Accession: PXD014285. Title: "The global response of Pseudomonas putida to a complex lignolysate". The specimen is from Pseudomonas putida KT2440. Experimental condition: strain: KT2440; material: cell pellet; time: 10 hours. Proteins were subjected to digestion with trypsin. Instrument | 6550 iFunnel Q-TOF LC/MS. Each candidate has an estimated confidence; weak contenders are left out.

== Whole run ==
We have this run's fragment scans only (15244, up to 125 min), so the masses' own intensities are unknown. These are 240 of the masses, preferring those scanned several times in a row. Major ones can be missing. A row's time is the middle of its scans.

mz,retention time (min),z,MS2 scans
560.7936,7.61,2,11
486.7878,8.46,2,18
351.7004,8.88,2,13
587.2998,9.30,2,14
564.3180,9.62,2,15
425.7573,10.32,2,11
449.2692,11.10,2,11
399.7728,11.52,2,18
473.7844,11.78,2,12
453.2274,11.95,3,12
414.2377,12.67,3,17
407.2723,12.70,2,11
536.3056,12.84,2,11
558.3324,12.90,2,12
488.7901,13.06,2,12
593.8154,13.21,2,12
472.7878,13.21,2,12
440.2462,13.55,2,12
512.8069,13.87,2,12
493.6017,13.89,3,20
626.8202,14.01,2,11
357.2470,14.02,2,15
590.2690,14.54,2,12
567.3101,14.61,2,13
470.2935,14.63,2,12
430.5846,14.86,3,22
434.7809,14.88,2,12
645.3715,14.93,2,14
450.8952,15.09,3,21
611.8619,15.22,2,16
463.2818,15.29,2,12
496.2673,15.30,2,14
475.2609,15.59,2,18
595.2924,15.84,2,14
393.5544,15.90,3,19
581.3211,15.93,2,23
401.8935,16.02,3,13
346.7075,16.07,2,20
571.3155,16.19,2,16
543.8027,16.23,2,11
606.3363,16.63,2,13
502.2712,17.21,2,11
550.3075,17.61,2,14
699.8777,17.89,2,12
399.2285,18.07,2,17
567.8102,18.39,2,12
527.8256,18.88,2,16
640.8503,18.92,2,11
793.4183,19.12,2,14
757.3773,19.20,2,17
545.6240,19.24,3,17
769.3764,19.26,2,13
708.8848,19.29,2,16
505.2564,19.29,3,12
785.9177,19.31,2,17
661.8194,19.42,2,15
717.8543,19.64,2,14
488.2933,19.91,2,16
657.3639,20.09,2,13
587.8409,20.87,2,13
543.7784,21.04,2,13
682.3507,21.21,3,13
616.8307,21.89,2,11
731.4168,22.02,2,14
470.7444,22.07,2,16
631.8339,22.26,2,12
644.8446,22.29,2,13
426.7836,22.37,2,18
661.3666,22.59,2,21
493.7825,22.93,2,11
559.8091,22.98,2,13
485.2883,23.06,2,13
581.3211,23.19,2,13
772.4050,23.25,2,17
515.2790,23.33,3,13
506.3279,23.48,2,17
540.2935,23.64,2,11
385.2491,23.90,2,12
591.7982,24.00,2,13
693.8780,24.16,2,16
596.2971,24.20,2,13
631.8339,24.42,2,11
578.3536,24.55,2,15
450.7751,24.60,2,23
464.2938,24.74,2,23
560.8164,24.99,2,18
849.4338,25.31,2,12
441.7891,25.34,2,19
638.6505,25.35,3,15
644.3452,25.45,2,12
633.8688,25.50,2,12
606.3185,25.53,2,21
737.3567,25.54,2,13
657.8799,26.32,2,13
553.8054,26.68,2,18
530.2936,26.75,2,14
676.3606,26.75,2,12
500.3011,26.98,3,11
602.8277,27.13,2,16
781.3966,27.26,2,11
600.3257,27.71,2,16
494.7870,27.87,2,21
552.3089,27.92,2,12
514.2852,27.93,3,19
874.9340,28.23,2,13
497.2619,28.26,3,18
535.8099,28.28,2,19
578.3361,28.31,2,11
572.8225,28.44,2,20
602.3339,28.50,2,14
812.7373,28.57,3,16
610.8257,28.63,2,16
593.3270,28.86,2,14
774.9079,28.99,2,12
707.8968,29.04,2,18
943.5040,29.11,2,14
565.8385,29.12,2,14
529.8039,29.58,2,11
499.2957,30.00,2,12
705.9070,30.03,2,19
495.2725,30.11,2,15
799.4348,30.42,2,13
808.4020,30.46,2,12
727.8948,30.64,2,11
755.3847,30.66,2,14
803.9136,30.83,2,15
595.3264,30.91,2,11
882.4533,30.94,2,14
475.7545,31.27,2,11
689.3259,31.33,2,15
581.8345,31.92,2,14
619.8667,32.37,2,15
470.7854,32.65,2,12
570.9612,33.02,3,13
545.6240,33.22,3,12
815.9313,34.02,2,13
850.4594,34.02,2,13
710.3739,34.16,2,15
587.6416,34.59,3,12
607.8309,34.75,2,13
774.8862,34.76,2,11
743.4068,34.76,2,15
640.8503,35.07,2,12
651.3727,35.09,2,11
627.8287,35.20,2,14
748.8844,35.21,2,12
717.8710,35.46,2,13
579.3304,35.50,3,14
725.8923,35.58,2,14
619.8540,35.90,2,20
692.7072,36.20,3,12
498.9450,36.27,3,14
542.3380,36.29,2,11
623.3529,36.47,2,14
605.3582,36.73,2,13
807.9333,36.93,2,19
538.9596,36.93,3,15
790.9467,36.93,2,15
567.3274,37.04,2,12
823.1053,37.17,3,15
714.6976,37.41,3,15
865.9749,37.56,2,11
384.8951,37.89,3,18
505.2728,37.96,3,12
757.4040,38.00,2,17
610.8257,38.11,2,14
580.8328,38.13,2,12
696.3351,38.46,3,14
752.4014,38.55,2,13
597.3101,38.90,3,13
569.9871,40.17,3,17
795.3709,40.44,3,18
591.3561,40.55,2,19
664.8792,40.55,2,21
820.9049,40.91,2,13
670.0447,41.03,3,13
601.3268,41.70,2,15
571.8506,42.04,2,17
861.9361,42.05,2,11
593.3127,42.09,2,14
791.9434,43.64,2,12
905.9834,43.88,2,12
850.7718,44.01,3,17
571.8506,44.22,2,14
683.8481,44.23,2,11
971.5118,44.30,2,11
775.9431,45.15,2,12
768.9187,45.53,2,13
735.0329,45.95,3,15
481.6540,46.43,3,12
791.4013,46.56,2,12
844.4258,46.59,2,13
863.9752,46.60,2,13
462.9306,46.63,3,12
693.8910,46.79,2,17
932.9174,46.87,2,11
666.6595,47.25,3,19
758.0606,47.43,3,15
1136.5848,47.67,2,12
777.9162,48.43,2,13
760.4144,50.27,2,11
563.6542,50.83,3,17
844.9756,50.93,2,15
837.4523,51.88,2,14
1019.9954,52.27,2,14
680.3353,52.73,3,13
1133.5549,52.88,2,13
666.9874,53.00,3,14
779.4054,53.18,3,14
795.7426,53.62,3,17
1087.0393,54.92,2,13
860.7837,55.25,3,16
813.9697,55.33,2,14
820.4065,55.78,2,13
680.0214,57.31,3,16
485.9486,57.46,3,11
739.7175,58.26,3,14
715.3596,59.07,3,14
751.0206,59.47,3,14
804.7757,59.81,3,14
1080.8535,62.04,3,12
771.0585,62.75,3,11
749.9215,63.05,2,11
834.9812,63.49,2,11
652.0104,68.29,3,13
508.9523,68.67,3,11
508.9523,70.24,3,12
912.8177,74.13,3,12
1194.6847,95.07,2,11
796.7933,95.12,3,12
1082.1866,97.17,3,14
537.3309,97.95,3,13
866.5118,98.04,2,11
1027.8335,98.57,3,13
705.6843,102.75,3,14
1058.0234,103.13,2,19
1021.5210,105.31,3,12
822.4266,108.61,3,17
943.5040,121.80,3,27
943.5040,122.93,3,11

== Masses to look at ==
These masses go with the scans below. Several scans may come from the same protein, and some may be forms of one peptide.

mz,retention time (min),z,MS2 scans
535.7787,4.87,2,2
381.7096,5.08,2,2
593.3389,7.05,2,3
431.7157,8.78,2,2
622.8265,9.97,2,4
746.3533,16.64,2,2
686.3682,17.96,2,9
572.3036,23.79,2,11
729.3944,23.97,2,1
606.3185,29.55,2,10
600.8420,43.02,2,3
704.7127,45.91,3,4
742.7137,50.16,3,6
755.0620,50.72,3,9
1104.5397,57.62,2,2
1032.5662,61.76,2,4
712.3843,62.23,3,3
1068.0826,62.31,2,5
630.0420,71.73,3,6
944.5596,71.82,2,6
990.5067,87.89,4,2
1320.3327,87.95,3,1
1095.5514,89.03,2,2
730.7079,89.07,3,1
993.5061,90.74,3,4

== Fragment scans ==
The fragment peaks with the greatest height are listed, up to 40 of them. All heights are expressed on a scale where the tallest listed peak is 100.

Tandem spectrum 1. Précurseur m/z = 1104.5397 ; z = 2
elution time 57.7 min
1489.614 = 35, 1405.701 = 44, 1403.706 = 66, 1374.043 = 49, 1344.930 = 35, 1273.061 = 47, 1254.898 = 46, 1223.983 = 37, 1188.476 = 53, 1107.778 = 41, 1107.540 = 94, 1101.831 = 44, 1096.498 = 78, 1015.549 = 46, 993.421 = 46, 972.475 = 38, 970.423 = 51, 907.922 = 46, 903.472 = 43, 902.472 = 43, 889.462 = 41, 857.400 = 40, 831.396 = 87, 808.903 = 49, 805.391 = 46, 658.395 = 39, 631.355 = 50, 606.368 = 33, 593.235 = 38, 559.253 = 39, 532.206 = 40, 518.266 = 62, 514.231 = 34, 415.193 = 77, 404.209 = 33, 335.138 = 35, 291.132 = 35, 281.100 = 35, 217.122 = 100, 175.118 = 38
Candidate sequences:
#1 LMGEQFVTGETIAEALANASR (0.90)
Protein: Bifunctional protein PutA (putA, Q88D80)
Annotated peaks: {"y1+": 175.118, "y5+": 518.266, "b5+": 559.253, "y6+": 631.355, "b7+": 805.391, "y17++": 889.462, "y9+": 902.472, "y9+ M+1": 903.472, "y10+": 1015.549, "y14+": 1403.706}

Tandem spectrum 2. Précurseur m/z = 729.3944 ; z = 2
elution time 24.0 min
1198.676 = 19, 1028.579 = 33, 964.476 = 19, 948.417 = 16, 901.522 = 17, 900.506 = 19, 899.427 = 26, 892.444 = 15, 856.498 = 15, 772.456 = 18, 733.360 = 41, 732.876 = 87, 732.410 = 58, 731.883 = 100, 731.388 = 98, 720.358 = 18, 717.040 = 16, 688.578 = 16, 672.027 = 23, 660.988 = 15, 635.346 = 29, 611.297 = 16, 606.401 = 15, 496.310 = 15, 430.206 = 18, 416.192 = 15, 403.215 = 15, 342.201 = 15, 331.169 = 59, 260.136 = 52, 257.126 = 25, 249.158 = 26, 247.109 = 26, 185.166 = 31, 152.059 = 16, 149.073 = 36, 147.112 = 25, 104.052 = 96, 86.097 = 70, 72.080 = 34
Candidate sequences:
#1 MQAVQQEIAQALK (0.90)
Protein: NH(3)-dependent NAD(+) synthetase (nadE, Q88DF6)
Annotated peaks: {"immonium V": 72.080, "immonium L/I": 86.097, "immonium M": 104.052, "y1+": 147.112, "b4+": 430.206, "y7+": 772.456, "y8+": 900.506, "y9+": 1028.579, "y11+": 1198.676}

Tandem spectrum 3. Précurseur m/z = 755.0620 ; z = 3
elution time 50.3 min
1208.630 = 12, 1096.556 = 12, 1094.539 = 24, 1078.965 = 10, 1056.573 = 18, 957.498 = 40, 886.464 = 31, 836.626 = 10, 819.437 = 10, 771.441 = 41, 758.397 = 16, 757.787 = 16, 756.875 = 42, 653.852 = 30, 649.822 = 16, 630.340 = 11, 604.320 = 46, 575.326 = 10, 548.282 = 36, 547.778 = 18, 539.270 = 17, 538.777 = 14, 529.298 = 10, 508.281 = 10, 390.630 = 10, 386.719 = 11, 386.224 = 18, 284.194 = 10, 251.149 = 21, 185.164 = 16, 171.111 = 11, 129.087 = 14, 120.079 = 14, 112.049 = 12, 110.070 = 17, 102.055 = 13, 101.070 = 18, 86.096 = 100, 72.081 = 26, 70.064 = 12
Candidate sequences:
#1 IADHSISIQELVADPVASIER (0.90)
Protein: Bifunctional protein PutA (putA, Q88D80)
Annotated peaks: {"immonium P": 70.064, "immonium V": 72.081, "immonium L/I": 86.096, "immonium Q": 101.070, "immonium E": 102.055, "immonium H": 110.070, "y7++": 386.224, "b10-H2O++": 538.777, "b10-NH3++": 539.270, "b10++": 547.778, "y5+": 575.326, "b11++": 604.320, "b12++": 653.852, "y7+": 771.441, "b8-H2O+": 819.437, "y8+": 886.464, "y9+": 957.498, "y10+": 1056.573, "b10+": 1094.539}

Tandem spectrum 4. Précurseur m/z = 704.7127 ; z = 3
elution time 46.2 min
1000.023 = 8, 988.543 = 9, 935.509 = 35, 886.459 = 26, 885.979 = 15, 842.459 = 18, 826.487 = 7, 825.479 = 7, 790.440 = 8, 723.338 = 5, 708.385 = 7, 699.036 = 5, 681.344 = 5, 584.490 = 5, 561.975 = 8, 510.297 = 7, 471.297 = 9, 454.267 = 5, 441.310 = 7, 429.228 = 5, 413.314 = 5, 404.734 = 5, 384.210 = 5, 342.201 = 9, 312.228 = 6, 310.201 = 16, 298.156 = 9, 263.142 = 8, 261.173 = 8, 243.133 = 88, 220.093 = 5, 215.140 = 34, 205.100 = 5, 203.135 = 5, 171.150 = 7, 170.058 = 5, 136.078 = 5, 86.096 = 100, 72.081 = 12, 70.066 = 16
Candidate sequences:
#1 IEVSPLLDAWYPEKPINK (0.90)
Protein: DUF469 domain-containing protein (PP_2099, Q88L36)
Annotated peaks: {"immonium P": 70.066, "immonium V": 72.081, "immonium L/I": 86.096, "immonium Y": 136.078, "a2+": 215.140, "b2+": 243.133, "b3+": 342.201, "y7-NH3++": 404.734, "b4+": 429.228, "y4-NH3+": 454.267, "y4+": 471.297, "precursor-NH3+++": 699.036, "y7+": 825.479, "y14++": 842.459, "y15++": 885.979, "y16++": 935.509, "y8+": 988.543, "y17++": 1000.023}

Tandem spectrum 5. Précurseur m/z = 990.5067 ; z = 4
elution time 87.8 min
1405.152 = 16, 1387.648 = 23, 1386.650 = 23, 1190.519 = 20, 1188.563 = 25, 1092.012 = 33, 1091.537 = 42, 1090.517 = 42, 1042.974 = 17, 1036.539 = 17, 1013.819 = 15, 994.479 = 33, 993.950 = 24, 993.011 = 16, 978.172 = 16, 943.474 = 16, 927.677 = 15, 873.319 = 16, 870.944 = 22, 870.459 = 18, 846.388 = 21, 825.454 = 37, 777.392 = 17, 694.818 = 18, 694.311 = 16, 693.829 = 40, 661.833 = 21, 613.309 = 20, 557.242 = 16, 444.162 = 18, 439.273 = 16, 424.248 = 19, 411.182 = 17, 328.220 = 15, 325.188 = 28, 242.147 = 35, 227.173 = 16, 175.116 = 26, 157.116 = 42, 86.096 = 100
Candidate sequences:
#1 AELDAIQAELDGILLTIPNLPDASVPVGASEDDNVEVR (0.60)
Protein: Serine--tRNA ligase (serS, Q88FT2), if the peptide is right
Annotated peaks: {"immonium L/I": 86.096, "y1+": 175.116, "LLT internal": 328.220, "b4-H2O+": 411.182, "b6+": 613.309, "y13++": 693.829, "y7+": 846.388, "b10-H2O+": 1036.539, "y21++": 1090.517, "y23-H2O++": 1188.563, "y11+": 1190.519, "y13+": 1386.650, "y13+ M+1": 1387.648}

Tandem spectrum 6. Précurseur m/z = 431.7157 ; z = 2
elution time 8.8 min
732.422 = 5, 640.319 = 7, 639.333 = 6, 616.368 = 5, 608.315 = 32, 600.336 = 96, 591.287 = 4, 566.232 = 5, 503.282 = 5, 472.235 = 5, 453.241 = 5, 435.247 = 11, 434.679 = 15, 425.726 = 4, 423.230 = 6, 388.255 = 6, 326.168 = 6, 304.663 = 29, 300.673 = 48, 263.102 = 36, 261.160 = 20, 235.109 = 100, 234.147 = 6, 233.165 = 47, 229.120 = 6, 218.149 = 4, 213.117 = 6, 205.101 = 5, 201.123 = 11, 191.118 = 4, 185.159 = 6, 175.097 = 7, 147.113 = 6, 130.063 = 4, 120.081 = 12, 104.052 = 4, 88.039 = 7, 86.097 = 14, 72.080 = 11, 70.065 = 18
Candidate sequences:
#1 DFPDLAGK (0.95)
Protein: Glutamate / aspartate ABC transporter-periplasmic binding protein (gltI, Q88NY2)
Annotated peaks: {"immonium P": 70.065, "immonium L/I": 86.097, "a1+": 88.039, "immonium F": 120.081, "y1+": 147.113, "DL-CO internal": 201.123, "DL internal": 229.120, "a2+": 235.109, "b2+": 263.102, "y6++": 300.673, "y4+": 388.255, "y5+": 503.282, "y6+": 600.336}

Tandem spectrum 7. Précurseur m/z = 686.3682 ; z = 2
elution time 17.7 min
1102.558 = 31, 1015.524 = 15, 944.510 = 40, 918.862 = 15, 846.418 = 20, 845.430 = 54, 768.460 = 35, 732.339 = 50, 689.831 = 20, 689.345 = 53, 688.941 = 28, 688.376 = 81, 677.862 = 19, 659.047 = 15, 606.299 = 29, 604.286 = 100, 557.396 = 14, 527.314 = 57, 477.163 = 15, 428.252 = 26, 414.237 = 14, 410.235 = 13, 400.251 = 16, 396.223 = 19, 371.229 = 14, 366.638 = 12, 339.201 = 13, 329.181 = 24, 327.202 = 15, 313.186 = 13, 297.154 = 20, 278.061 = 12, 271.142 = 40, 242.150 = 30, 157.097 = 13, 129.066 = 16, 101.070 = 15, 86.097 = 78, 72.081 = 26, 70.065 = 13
Candidate sequences:
#1 VGISAVIQPGGSMR (0.99)
Protein: Bifunctional purine biosynthesis protein PurH (purH, Q88DK3)
Annotated peaks: {"immonium P": 70.065, "immonium V": 72.081, "immonium L/I": 86.097, "immonium Q": 101.070, "b2+": 157.097, "IQ internal": 242.150, "GISA internal": 329.181, "b4-H2O+": 339.201, "ISAV internal": 371.229, "IQPG internal": 396.223, "a5+": 400.251, "b5-H2O+": 410.235, "b5+": 428.252, "b6+": 527.314, "y6+": 604.286, "precursor-NH3++": 677.862, "y7+": 732.339, "b8+": 768.460, "y8+": 845.430, "y9+": 944.510, "y10+": 1015.524, "y11+": 1102.558}

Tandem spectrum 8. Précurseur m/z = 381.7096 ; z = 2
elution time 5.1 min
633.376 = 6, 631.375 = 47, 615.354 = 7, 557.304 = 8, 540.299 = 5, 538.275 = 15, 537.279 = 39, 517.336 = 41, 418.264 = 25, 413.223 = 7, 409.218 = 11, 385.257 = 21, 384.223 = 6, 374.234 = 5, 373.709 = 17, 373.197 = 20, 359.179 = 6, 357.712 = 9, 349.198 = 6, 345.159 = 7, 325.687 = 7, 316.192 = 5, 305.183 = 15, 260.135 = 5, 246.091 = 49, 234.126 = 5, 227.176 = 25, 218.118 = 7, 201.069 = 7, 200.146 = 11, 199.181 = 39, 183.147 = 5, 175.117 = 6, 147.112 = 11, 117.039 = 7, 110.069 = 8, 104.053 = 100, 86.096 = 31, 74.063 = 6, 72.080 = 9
Candidate sequences:
#1 MNVISAK (0.95)
Protein: Glutamate / aspartate ABC transporter-periplasmic binding protein (gltI, Q88NY2)
Annotated peaks: {"immonium V": 72.080, "immonium L/I": 86.096, "immonium M": 104.053, "y1+": 147.112, "b2+": 246.091, "y3+": 305.183, "y6++": 316.192, "b3+": 345.159, "precursor-NH3++": 373.197, "y4+": 418.264, "y5+": 517.336, "y6+": 631.375}

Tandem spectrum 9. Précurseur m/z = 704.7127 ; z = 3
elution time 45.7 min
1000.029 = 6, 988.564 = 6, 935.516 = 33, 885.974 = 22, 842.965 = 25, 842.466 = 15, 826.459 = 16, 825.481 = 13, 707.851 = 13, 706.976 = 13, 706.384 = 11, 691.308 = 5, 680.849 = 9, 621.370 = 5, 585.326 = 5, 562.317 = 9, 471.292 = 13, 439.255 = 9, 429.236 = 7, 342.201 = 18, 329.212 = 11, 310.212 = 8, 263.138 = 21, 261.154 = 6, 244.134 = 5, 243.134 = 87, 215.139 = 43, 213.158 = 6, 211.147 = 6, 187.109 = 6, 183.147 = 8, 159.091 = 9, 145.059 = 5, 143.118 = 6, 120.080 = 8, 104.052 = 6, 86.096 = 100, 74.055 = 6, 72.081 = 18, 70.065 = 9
Same precursor as scan 4. Recurring here: that scan's b3+, b4+, y4+, y7+, y14++, y15++, y16++ and y17++.
Candidate sequences:
#1 IEVSPLLDAWYPEKPINK (0.99)
Protein: DUF469 domain-containing protein (PP_2099, Q88L36)
Annotated peaks: {"immonium P": 70.065, "immonium V": 72.081, "immonium L/I": 86.096, "immonium W": 159.091, "VS internal": 187.109, "a2+": 215.139, "b2+": 243.134, "y2-NH3+": 244.134, "y2+": 261.154, "b3+": 342.201, "b4+": 429.236, "PLLD internal": 439.255, "y4+": 471.292, "b6-H2O+": 621.370, "y11++": 680.849, "y7+": 825.481, "y14++": 842.466, "y14++ M+1": 842.965, "y15++": 885.974, "y16++": 935.516, "y17++": 1000.029}

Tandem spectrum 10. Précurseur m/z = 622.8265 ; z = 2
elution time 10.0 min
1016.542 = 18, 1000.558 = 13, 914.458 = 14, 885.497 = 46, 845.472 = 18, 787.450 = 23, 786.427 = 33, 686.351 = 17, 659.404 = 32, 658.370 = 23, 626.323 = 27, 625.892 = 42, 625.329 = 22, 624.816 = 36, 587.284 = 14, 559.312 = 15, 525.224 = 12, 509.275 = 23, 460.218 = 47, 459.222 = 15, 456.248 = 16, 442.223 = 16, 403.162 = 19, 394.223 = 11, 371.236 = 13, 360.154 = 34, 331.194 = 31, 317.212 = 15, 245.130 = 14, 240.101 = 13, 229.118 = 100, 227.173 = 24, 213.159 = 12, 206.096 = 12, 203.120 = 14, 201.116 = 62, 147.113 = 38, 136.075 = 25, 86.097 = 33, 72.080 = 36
Candidate sequences:
#1 VEMVQVVEPSK (0.99)
Protein: Serine--tRNA ligase (serS, Q88FT2)
Annotated peaks: {"immonium V": 72.080, "y1+": 147.113, "b2+": 229.118, "y3+": 331.194, "b3+": 360.154, "y4-H2O+": 442.223, "b4+": 459.222, "y5+": 559.312, "b5+": 587.284, "y6+": 658.370, "b6+": 686.351, "y7+": 786.427, "y8+": 885.497, "b8+": 914.458, "y9+": 1016.542}

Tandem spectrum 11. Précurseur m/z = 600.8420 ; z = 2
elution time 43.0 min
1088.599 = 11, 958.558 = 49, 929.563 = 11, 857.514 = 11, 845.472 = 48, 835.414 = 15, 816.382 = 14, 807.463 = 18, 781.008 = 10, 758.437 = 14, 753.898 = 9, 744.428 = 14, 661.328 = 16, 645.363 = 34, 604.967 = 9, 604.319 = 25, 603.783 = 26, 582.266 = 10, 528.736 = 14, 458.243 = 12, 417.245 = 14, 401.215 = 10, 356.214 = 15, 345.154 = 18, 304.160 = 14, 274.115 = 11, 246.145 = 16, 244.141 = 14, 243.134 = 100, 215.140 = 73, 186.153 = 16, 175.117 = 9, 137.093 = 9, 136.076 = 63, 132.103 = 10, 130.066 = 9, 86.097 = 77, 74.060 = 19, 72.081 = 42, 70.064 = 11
Candidate sequences:
#1 LELSLDLLER (0.99)
Protein: Bifunctional protein PutA (putA, Q88D80)
Annotated peaks: {"immonium L/I": 86.097, "y1+": 175.117, "a2+": 215.140, "b2+": 243.134, "y2+": 304.160, "b3+": 356.214, "y3+": 417.245, "y5+": 645.363, "y6+": 758.437, "y7+": 845.472, "y8+": 958.558}

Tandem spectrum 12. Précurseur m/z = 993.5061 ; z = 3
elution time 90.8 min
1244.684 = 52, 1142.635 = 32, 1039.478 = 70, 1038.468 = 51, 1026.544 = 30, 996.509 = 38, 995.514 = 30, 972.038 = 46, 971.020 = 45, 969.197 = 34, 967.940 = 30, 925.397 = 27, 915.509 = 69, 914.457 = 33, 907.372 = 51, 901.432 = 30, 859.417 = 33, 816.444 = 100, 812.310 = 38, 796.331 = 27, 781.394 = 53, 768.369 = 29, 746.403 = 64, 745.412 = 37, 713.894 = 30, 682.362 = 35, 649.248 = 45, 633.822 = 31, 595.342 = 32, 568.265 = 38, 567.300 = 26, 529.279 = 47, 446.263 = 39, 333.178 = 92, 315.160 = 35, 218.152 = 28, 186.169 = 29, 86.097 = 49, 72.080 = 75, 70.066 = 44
Candidate sequences:
#1 EGEADFYLIPTAEVSLTNLVAGEILDAK (0.40)
#2 EGEADFYLIPTAEVSLTNIVAGEILDAK (0.20)
#3 EGEADFYLIPTAEVSLTNLVAGEIIDAK (0.20)
#4 EGEADFYLIPTAEVSLTNIVAGEIIDAK (0.05)
Protein: Serine--tRNA ligase (serS, Q88FT2)
Annotated peaks (first sequence): {"immonium P": 70.066, "immonium V": 72.080, "immonium L/I": 86.097, "y2+": 218.152, "y3-H2O+": 315.160, "y3+": 333.178, "y4+": 446.263, "b6+": 649.248, "y14-NH3++": 713.894, "y7+": 745.412, "b7+": 812.310, "y8+": 816.444, "b8-H2O+": 907.372, "y9+": 915.509, "b8+": 925.397, "y19++": 971.020, "b9+": 1038.468, "y11+": 1142.635}

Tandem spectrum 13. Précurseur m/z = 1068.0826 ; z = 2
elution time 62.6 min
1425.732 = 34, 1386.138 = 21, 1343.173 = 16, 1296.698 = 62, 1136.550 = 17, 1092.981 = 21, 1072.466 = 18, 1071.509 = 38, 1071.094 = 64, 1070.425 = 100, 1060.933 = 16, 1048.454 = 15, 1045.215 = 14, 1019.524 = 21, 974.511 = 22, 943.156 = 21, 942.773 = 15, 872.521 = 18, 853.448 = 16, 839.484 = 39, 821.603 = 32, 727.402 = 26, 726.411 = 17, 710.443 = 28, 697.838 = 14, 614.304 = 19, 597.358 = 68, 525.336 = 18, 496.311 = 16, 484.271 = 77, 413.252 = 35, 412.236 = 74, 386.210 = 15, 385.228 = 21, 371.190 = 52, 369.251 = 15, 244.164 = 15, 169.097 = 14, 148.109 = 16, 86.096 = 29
Candidate sequences:
#1 DIAAIILEPVQGEGGFLPAPK (0.60)
#2 DIAAIIIEPVQGEGGFLPAPK (0.30)
Protein: 5-aminovalerate aminotransferase DavT (davT, Q88RB9)
Annotated peaks (first sequence): {"immonium L/I": 86.096, "y2+": 244.164, "IAAI internal": 369.251, "b4+": 371.190, "b5+": 484.271, "y5+": 525.336, "b6+": 597.358, "b7+": 710.443, "b8+": 839.484, "y13+": 1296.698, "y14+": 1425.732}

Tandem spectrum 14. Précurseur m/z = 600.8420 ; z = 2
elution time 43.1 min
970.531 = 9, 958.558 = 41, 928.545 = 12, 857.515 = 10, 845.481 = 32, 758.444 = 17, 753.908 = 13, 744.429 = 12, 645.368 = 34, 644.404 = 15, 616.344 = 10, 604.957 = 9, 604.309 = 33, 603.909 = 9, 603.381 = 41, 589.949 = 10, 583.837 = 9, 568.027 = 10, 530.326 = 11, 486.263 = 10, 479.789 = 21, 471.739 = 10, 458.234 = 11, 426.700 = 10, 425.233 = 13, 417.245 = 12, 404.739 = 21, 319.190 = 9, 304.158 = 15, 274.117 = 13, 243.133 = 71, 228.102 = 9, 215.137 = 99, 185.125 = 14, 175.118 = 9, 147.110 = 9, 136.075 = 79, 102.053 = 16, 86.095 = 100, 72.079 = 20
The same precursor as scan 11 and at about the same time. The peaks in common include scan 11's b2+, y1+, y2+, y3+, y5+, y6+, y7+ and y8+.
Candidate sequences:
#1 LELSLDLLER (0.99)
Protein: Bifunctional protein PutA (putA, Q88D80)
Annotated peaks: {"immonium L/I": 86.095, "y1+": 175.118, "a2+": 215.137, "b2+": 243.133, "y2+": 304.158, "y3+": 417.245, "b4-H2O+": 425.233, "y8++": 479.789, "y4+": 530.326, "y5+": 645.368, "y6+": 758.444, "y7+": 845.481, "y8+": 958.558}

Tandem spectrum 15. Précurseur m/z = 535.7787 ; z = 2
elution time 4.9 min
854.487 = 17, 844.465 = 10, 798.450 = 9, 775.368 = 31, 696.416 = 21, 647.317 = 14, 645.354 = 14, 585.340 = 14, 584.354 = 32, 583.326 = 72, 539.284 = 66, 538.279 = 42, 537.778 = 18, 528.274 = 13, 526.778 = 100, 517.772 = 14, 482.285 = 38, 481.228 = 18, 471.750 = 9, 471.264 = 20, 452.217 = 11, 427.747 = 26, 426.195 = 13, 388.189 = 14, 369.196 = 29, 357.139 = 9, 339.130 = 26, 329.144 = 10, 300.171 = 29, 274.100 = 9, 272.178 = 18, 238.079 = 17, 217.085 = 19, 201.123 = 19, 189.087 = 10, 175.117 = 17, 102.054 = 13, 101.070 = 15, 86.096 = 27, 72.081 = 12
Candidate sequences:
#1 ESGTITLGHR (0.99)
Protein: Glutamate / aspartate ABC transporter-periplasmic binding protein (gltI, Q88NY2)
Annotated peaks: {"immonium L/I": 86.096, "a1+": 102.054, "y1+": 175.117, "a2+": 189.087, "b2+": 217.085, "b3+": 274.100, "b4-H2O+": 357.139, "y3+": 369.196, "y8++": 427.747, "y9++": 471.264, "y4+": 482.285, "precursor-H2O++": 526.778, "y5+": 583.326, "y6+": 696.416, "y8+": 854.487}

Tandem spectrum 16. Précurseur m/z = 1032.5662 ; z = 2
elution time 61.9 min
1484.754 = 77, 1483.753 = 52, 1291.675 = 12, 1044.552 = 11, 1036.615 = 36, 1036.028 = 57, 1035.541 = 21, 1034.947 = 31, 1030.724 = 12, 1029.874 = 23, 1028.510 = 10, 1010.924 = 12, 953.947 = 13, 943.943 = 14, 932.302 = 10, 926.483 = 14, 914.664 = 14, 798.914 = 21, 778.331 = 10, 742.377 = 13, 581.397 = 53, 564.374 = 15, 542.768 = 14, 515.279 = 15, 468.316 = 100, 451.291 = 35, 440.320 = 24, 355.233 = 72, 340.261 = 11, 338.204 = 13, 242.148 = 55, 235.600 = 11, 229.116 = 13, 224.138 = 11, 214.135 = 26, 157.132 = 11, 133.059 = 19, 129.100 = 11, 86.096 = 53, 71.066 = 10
Candidate sequences:
#1 QILILPGDGIGPEIMAEAVK (0.90)
Protein: 3-isopropylmalate dehydrogenase (leuB, Q88LE5)
Annotated peaks: {"immonium L/I": 86.096, "b2-H2O+": 224.138, "b2+": 242.148, "b3-NH3+": 338.204, "ILI internal": 340.261, "b3+": 355.233, "a4+": 440.320, "b4-NH3+": 451.291, "b4+": 468.316, "b5-NH3+": 564.374, "b5+": 581.397, "y15++": 742.377, "y16++": 798.914, "y10+": 1044.552, "y15+": 1483.753, "y15+ M+1": 1484.754}

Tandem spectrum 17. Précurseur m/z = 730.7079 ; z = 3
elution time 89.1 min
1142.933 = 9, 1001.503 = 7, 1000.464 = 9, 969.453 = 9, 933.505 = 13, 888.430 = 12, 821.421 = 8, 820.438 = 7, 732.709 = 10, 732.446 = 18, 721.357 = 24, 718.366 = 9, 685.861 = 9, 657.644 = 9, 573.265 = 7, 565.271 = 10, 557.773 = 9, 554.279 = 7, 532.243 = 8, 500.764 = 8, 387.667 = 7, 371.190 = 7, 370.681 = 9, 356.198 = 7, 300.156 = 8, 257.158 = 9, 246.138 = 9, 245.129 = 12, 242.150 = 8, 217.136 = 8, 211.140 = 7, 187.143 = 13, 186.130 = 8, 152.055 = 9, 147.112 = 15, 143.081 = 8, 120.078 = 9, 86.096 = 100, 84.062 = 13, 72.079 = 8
Candidate sequences:
#1 MLEASLNQIEQLVSDLMQK (0.45)
#2 MLEASLNQLEQLVSDLMQK (0.45)
Protein: DUF904 domain-containing protein (PP_0318, Q88R16)
Annotated peaks (first sequence): {"immonium V": 72.079, "immonium L/I": 86.096, "y1+": 147.112, "a2+": 217.136, "QI internal": 242.150, "b2+": 245.129, "QIE internal": 371.190, "b5+": 532.243, "y6+": 721.357, "y7+": 820.438, "y14-NH3++": 821.421, "y8+": 933.505}

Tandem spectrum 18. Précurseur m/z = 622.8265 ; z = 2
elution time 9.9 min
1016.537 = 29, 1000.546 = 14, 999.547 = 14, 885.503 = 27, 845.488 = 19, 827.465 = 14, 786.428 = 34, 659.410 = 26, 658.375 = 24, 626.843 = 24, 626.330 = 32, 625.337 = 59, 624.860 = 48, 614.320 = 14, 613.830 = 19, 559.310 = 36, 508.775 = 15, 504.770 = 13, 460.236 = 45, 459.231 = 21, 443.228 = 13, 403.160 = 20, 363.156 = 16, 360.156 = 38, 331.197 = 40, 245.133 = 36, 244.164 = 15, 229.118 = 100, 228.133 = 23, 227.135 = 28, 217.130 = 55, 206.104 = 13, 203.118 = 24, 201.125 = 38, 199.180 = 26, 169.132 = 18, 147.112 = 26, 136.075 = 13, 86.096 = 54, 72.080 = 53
The same precursor as scan 10 and at about the same time. Shared peaks include that scan's b4+, y1+, y3+, y5+, y6+, y7+, y8+ and y9+.
Candidate sequences:
#1 VEMVQVVEPSK (0.99)
Protein: Serine--tRNA ligase (serS, Q88FT2)
Annotated peaks: {"immonium V": 72.080, "y1+": 147.112, "a2+": 201.125, "VQ internal": 228.133, "b2+": 229.118, "y3+": 331.197, "b3+": 360.156, "b4+": 459.231, "y4+": 460.236, "y9++": 508.775, "y5+": 559.310, "precursor-H2O++": 613.830, "precursor-NH3++": 614.320, "y6+": 658.375, "y7+": 786.428, "y8+": 885.503, "y9+": 1016.537}

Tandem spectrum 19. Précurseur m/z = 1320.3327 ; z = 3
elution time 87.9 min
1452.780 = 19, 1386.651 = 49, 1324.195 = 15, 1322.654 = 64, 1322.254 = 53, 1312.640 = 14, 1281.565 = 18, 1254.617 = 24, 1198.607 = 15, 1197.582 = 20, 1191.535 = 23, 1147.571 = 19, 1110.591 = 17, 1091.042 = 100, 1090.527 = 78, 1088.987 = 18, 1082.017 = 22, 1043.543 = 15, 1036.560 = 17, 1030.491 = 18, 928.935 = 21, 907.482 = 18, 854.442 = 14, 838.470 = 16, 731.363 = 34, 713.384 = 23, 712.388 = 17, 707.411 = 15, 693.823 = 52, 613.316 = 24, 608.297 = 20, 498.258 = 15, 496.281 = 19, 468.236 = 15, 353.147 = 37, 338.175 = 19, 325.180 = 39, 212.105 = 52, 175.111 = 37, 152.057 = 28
Candidate sequences:
#1 AELDAIQAELDGILLTIPNLPDASVPVGASEDDNVEVR (0.60)
Protein: Serine--tRNA ligase (serS, Q88FT2), if the peptide is right
Annotated peaks: {"PNLPDA internal": 608.297, "b6+": 613.316, "y13++": 693.823, "y6+": 731.363, "y21-NH3++": 1082.017, "y21++": 1090.527, "y23++": 1197.582, "b13-NH3+": 1322.654, "y13+": 1386.651, "b14+": 1452.780}

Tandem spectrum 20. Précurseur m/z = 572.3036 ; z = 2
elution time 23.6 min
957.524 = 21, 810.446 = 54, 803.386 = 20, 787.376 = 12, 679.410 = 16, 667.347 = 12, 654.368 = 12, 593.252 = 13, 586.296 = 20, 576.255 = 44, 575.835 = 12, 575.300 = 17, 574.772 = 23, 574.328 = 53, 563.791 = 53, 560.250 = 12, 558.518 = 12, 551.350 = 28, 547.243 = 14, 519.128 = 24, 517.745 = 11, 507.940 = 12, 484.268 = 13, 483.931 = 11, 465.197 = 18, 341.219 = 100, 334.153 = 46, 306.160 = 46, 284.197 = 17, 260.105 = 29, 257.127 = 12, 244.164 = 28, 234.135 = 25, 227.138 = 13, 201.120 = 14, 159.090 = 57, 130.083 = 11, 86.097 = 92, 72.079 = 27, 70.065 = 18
Candidate sequences:
#1 WFMQPIPPK (0.99)
Protein: Glutamate / aspartate ABC transporter-periplasmic binding protein (gltI, Q88NY2)
Annotated peaks: {"immonium P": 70.065, "immonium L/I": 86.097, "y1-NH3+": 130.083, "immonium W": 159.090, "y2-NH3+": 227.138, "y2+": 244.164, "MQ internal": 260.105, "a2+": 306.160, "b2+": 334.153, "y3+": 341.219, "b3+": 465.197, "y5+": 551.350, "precursor-NH3++": 563.791, "b4+": 593.252, "y6+": 679.410, "b6+": 803.386, "y7+": 810.446, "y8+": 957.524}

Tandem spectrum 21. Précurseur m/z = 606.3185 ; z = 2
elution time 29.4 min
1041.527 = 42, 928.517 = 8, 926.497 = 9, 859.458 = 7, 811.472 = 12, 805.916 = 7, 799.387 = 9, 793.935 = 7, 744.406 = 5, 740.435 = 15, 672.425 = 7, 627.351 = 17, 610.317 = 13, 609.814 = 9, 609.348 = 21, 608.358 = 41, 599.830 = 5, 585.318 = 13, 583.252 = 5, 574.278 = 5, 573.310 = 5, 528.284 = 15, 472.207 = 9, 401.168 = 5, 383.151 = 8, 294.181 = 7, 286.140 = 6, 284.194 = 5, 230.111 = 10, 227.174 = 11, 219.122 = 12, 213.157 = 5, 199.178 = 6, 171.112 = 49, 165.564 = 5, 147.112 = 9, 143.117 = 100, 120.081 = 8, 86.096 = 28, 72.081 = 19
Candidate sequences:
#1 AVDDAIVAYFK (0.90)
Protein: Glutamate / aspartate ABC transporter-periplasmic binding protein (gltI, Q88NY2)
Annotated peaks: {"immonium V": 72.081, "immonium L/I": 86.096, "immonium F": 120.081, "a2+": 143.117, "y1+": 147.112, "b2+": 171.112, "b3+": 286.140, "y2+": 294.181, "b4-H2O+": 383.151, "b4+": 401.168, "b5+": 472.207, "y4+": 528.284, "y5-NH3+": 610.317, "y5+": 627.351, "y6+": 740.435, "y7+": 811.472, "y8+": 926.497, "y9+": 1041.527}

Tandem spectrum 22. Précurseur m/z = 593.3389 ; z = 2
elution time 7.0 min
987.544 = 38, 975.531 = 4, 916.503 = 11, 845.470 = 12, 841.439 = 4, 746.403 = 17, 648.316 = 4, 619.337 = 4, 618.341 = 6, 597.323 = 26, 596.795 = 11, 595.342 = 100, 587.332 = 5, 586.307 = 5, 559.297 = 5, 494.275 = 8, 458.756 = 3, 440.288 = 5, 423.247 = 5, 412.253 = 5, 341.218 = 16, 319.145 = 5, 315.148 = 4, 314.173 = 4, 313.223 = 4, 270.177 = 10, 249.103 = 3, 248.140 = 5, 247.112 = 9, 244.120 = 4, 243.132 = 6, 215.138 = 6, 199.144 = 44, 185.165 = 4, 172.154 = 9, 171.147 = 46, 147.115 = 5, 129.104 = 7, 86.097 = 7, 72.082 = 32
Candidate sequences:
#1 VVAAVQEQLTK (0.99)
Protein: 5-aminovalerate aminotransferase DavT (davT, Q88RB9)
Annotated peaks: {"immonium V": 72.082, "immonium L/I": 86.097, "y1+": 147.115, "a2+": 171.147, "b2+": 199.144, "LT internal": 215.138, "b3+": 270.177, "a4+": 313.223, "b4+": 341.218, "y7++": 423.247, "b5+": 440.288, "y8++": 458.756, "y9++": 494.275, "y5+": 618.341, "y6+": 746.403, "y7+": 845.470, "y8+": 916.503, "y9+": 987.544}

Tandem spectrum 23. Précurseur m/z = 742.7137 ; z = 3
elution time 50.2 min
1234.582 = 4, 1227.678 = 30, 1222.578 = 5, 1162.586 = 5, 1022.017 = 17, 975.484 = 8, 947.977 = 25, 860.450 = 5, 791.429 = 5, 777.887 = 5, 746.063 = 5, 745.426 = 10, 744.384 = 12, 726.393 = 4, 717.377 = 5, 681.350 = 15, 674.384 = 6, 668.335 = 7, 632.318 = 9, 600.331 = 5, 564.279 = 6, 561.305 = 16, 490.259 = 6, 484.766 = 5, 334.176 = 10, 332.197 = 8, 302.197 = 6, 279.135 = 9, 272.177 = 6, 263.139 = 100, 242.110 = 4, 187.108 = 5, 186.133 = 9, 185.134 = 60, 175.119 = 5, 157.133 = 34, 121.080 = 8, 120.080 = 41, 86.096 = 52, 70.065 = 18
Candidate sequences:
#1 ALFPSELHGISVDDAIASVER (0.90)
Protein: 5-aminovalerate aminotransferase DavT (davT, Q88RB9)
Annotated peaks: {"immonium P": 70.065, "immonium L/I": 86.096, "immonium F": 120.080, "a2+": 157.133, "y1+": 175.119, "SV internal": 187.108, "b3+": 332.197, "y4+": 490.259, "y5+": 561.305, "PSELH internal": 564.279, "y6+": 674.384, "y19+++": 681.350, "y7+": 745.426, "y15++": 791.429, "y8+": 860.450, "y18++": 947.977, "y9+": 975.484}

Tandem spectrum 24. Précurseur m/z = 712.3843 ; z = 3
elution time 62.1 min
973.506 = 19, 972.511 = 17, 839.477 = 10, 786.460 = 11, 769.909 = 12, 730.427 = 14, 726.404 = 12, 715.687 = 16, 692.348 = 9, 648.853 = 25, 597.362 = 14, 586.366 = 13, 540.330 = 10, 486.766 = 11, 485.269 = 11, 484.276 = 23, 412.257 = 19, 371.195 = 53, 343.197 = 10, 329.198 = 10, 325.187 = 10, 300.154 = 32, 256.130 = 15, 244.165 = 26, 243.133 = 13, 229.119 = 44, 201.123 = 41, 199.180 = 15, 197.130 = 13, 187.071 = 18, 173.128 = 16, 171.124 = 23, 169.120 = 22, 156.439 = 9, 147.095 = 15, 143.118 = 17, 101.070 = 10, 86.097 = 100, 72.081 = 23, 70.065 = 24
Candidate sequences:
#1 DIAAIILEPVQGEGGFLPAPK (0.60)
#2 DIAAIIIEPVQGEGGFLPAPK (0.30)
Protein: 5-aminovalerate aminotransferase DavT (davT, Q88RB9)
Annotated peaks (first sequence): {"immonium P": 70.065, "immonium V": 72.081, "immonium L/I": 86.097, "immonium Q": 101.070, "GE internal": 187.071, "PV internal": 197.130, "a2+": 201.123, "b2+": 229.119, "LE internal": 243.133, "y2+": 244.165, "b3+": 300.154, "PVQ internal": 325.187, "a4+": 343.197, "b4+": 371.195, "y4+": 412.257, "b5+": 484.276, "y10++": 486.766, "b6+": 597.362, "y13++": 648.853, "y15++": 769.909, "y8+": 786.460, "b8+": 839.477, "y10+": 972.511, "y10+ M+1": 973.506}

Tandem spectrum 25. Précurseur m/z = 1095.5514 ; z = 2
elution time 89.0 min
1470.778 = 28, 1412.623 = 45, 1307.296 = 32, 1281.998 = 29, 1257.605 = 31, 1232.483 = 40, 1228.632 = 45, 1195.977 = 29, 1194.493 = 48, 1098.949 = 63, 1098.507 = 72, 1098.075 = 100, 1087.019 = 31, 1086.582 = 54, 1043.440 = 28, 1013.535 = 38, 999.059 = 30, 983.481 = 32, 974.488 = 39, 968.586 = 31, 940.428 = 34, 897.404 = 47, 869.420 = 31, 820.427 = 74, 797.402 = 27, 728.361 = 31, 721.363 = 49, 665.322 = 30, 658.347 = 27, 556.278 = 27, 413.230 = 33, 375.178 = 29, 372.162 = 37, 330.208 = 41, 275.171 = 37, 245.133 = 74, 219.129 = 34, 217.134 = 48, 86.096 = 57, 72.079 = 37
Candidate sequences:
#1 MLEASLNQIEQLVSDLMQK (0.45)
#2 MLEASLNQLEQLVSDLMQK (0.45)
Protein: DUF904 domain-containing protein (PP_0318, Q88R16)
Annotated peaks (first sequence): {"immonium V": 72.079, "immonium L/I": 86.096, "a2+": 217.134, "b2+": 245.133, "y2+": 275.171, "y6+": 721.363, "y7+": 820.427, "b8-H2O+": 869.420, "b9-NH3+": 983.481, "b11+": 1257.605}

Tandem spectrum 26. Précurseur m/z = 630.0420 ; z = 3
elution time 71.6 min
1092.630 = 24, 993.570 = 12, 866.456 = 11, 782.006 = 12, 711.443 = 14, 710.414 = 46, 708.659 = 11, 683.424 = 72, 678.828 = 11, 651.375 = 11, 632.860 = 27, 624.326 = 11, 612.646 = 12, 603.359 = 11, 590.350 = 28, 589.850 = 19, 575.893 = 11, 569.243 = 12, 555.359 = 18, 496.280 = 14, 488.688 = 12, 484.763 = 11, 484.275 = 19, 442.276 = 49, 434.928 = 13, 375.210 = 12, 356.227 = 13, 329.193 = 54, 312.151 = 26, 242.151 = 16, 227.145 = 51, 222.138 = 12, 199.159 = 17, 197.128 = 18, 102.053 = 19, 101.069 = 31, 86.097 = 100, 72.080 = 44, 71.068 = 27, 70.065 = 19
Candidate sequences:
#1 LLLEAGIPEGVLQLLPGR (0.90)
Protein: Bifunctional protein PutA (putA, Q88D80)
Annotated peaks: {"immonium P": 70.065, "immonium V": 72.080, "immonium L/I": 86.097, "LQ internal": 242.151, "y3+": 329.193, "y4+": 442.276, "y5+": 555.359, "y11++": 589.850, "y6+": 683.424, "y14++": 710.414, "b10+": 993.570, "b11+": 1092.630}

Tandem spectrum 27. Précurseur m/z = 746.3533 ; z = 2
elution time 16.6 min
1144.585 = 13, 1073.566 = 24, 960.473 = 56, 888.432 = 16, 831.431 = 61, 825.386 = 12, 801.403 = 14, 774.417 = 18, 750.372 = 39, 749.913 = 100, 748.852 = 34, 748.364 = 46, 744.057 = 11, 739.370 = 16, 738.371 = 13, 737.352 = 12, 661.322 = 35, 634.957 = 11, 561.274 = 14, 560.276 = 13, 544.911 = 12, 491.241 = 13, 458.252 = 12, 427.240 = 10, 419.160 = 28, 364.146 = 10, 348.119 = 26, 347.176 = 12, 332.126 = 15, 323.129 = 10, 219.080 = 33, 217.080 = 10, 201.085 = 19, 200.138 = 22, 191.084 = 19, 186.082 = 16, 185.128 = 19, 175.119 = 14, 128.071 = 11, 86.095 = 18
Candidate sequences:
#1 SMEALEGLTANAER (0.99)
Protein: Serine--tRNA ligase (serS, Q88FT2)
Annotated peaks: {"immonium L/I": 86.095, "y1+": 175.119, "AL internal": 185.128, "a2+": 191.084, "EA internal": 201.085, "b2+": 219.080, "MEA internal": 332.126, "b3+": 348.119, "b4+": 419.160, "y5+": 560.276, "y6+": 661.322, "precursor-H2O++": 737.352, "y7+": 774.417, "y8+": 831.431, "y9+": 960.473, "y10+": 1073.566, "y11+": 1144.585}

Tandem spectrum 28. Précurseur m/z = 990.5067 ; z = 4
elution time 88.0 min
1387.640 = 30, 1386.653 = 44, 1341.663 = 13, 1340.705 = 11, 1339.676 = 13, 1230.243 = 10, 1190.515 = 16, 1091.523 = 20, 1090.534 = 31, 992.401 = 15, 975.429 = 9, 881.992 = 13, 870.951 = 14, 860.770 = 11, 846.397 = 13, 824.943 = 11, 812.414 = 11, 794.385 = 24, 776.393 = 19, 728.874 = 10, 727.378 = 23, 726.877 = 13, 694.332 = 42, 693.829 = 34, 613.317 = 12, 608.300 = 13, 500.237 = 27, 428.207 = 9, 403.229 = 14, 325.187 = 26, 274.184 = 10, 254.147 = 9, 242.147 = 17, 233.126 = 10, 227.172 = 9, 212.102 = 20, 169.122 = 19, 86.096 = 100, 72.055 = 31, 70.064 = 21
Candidate sequences:
#1 AELDAIQAELDGILLTIPNLPDASVPVGASEDDNVEVR (0.90)
Protein: Serine--tRNA ligase (serS, Q88FT2)
Annotated peaks: {"immonium P": 70.064, "immonium L/I": 86.096, "PN internal": 212.102, "IQ internal": 242.147, "y2+": 274.184, "IPN internal": 325.187, "y3+": 403.229, "b5+": 500.237, "PNLPDA internal": 608.300, "b6+": 613.317, "y13++": 693.829, "y13++ M+1": 694.332, "b8+": 812.414, "y7+": 846.397, "y8+": 975.429, "y21++": 1090.534, "y11+": 1190.515, "b13+": 1339.676, "y13+": 1386.653}

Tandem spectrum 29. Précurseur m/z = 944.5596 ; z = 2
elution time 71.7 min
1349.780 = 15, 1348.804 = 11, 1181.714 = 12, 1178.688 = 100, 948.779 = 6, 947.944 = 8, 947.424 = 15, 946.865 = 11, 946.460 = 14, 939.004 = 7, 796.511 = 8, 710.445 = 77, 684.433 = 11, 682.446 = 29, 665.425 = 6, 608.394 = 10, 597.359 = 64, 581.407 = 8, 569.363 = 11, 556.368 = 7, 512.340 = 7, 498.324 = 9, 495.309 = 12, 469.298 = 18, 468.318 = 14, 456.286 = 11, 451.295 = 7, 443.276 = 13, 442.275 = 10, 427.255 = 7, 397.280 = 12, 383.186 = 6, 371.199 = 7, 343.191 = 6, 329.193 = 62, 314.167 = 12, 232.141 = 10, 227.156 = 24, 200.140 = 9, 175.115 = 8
Candidate sequences:
#1 LLLEAGIPEGVLQLLPGR (0.90)
Protein: Bifunctional protein PutA (putA, Q88D80)
Annotated peaks: {"y2+": 232.141, "y3+": 329.193, "LLEA internal": 427.255, "y4+": 442.275, "b4-H2O+": 451.295, "LQLL internal": 468.318, "b4+": 469.298, "a6+": 569.363, "b6+": 597.359, "a7+": 682.446, "b7+": 710.445, "y7+": 796.511, "y11+": 1178.688, "y13+": 1348.804}

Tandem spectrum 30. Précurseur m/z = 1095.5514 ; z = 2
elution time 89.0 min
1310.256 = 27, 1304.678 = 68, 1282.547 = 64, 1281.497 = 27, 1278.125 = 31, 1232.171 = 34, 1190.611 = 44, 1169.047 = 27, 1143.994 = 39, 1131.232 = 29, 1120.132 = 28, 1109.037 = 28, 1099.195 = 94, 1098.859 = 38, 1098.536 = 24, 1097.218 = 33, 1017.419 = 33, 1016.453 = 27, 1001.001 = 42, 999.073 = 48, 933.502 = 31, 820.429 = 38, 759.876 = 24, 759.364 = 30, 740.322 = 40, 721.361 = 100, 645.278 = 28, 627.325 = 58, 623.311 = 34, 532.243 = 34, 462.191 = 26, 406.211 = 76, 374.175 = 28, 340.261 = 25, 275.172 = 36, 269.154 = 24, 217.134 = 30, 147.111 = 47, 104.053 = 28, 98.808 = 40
Candidate sequences:
#1 MLEASLNQIEQLVSDLMQK (0.50)
#2 MLEASLNQLEQLVSDLMQK (0.50)
Protein: DUF904 domain-containing protein (PP_0318, Q88R16)
Annotated peaks (first sequence): {"immonium M": 104.053, "y1+": 147.111, "a2+": 217.134, "y2+": 275.172, "b3+": 374.175, "y3+": 406.211, "b5+": 532.243, "b6-H2O+": 627.325, "y6+": 721.361, "b7+": 759.364, "y7+": 820.429, "y8+": 933.502, "y10+": 1190.611}

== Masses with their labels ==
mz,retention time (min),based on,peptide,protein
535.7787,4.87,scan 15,ESGTITLGHR,gltI
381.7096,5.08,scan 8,MNVISAK,gltI
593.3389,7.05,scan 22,VVAAVQEQLTK,davT
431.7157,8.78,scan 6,DFPDLAGK,gltI
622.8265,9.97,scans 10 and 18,VEMVQVVEPSK,serS
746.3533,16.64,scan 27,SMEALEGLTANAER,serS
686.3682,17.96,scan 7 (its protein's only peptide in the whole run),VGISAVIQPGGSMR,purH (rests on one peptide)
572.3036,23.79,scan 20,WFMQPIPPK,gltI
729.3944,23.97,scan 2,MQAVQQEIAQALK,nadE
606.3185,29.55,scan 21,AVDDAIVAYFK,gltI
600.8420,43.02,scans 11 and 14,LELSLDLLER,putA
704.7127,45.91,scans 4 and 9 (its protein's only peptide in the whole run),IEVSPLLDAWYPEKPINK,DUF469 domain-containing protein (Q88L36) (rests on one peptide)
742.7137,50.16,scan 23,ALFPSELHGISVDDAIASVER,davT
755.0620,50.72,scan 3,IADHSISIQELVADPVASIER,putA
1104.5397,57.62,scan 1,LMGEQFVTGETIAEALANASR,putA
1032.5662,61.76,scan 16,QILILPGDGIGPEIMAEAVK,leuB
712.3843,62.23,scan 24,DIAAIILEPVQGEGGFLPAPK (I or L uncertain),davT
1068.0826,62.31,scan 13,DIAAIILEPVQGEGGFLPAPK (I or L uncertain),davT
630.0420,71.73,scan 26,LLLEAGIPEGVLQLLPGR,putA
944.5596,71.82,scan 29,LLLEAGIPEGVLQLLPGR,putA
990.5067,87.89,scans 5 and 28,AELDAIQAELDGILLTIPNLPDASVPVGASEDDNVEVR,serS
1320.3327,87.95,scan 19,AELDAIQAELDGILLTIPNLPDASVPVGASEDDNVEVR (uncertain),"serS, if the peptide is right"
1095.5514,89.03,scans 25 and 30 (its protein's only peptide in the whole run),MLEASLNQIEQLVSDLMQK (I or L uncertain),DUF904 domain-containing protein (Q88R16) (rests on one peptide)
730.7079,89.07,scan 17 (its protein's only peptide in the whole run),MLEASLNQIEQLVSDLMQK (I or L uncertain),DUF904 domain-containing protein (Q88R16) (rests on one peptide)
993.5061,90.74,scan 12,EGEADFYLIPTAEVSLTNLVAGEILDAK (I or L uncertain),serS

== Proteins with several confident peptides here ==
- Scans 1, 3, 11, 14, 26 and 29: 4 peptides of Bifunctional protein PutA (putA, Q88D80). These scans cover residues 252-272, 375-384, 568-588 and 815-832 of its 1317 residues.
- Scans 6, 8, 15, 20 and 21: 5 peptides of Glutamate / aspartate ABC transporter-periplasmic binding protein (gltI, Q88NY2). These scans cover residues 36-45, 147-154, 179-185, 248-258 and 269-277 of its 306 residues.
- Scans 10, 12, 18, 27 and 28: 4 peptides of Serine--tRNA ligase (serS, Q88FT2). These scans cover residues 87-124, 223-250 and 286-310 of its 426 residues. Scans 5 and 19 may belong here too.
- Scans 13, 22, 23 and 24: 3 peptides of 5-aminovalerate aminotransferase DavT (davT, Q88RB9). These scans cover residues 63-73, 170-190 and 200-220 of its 425 residues.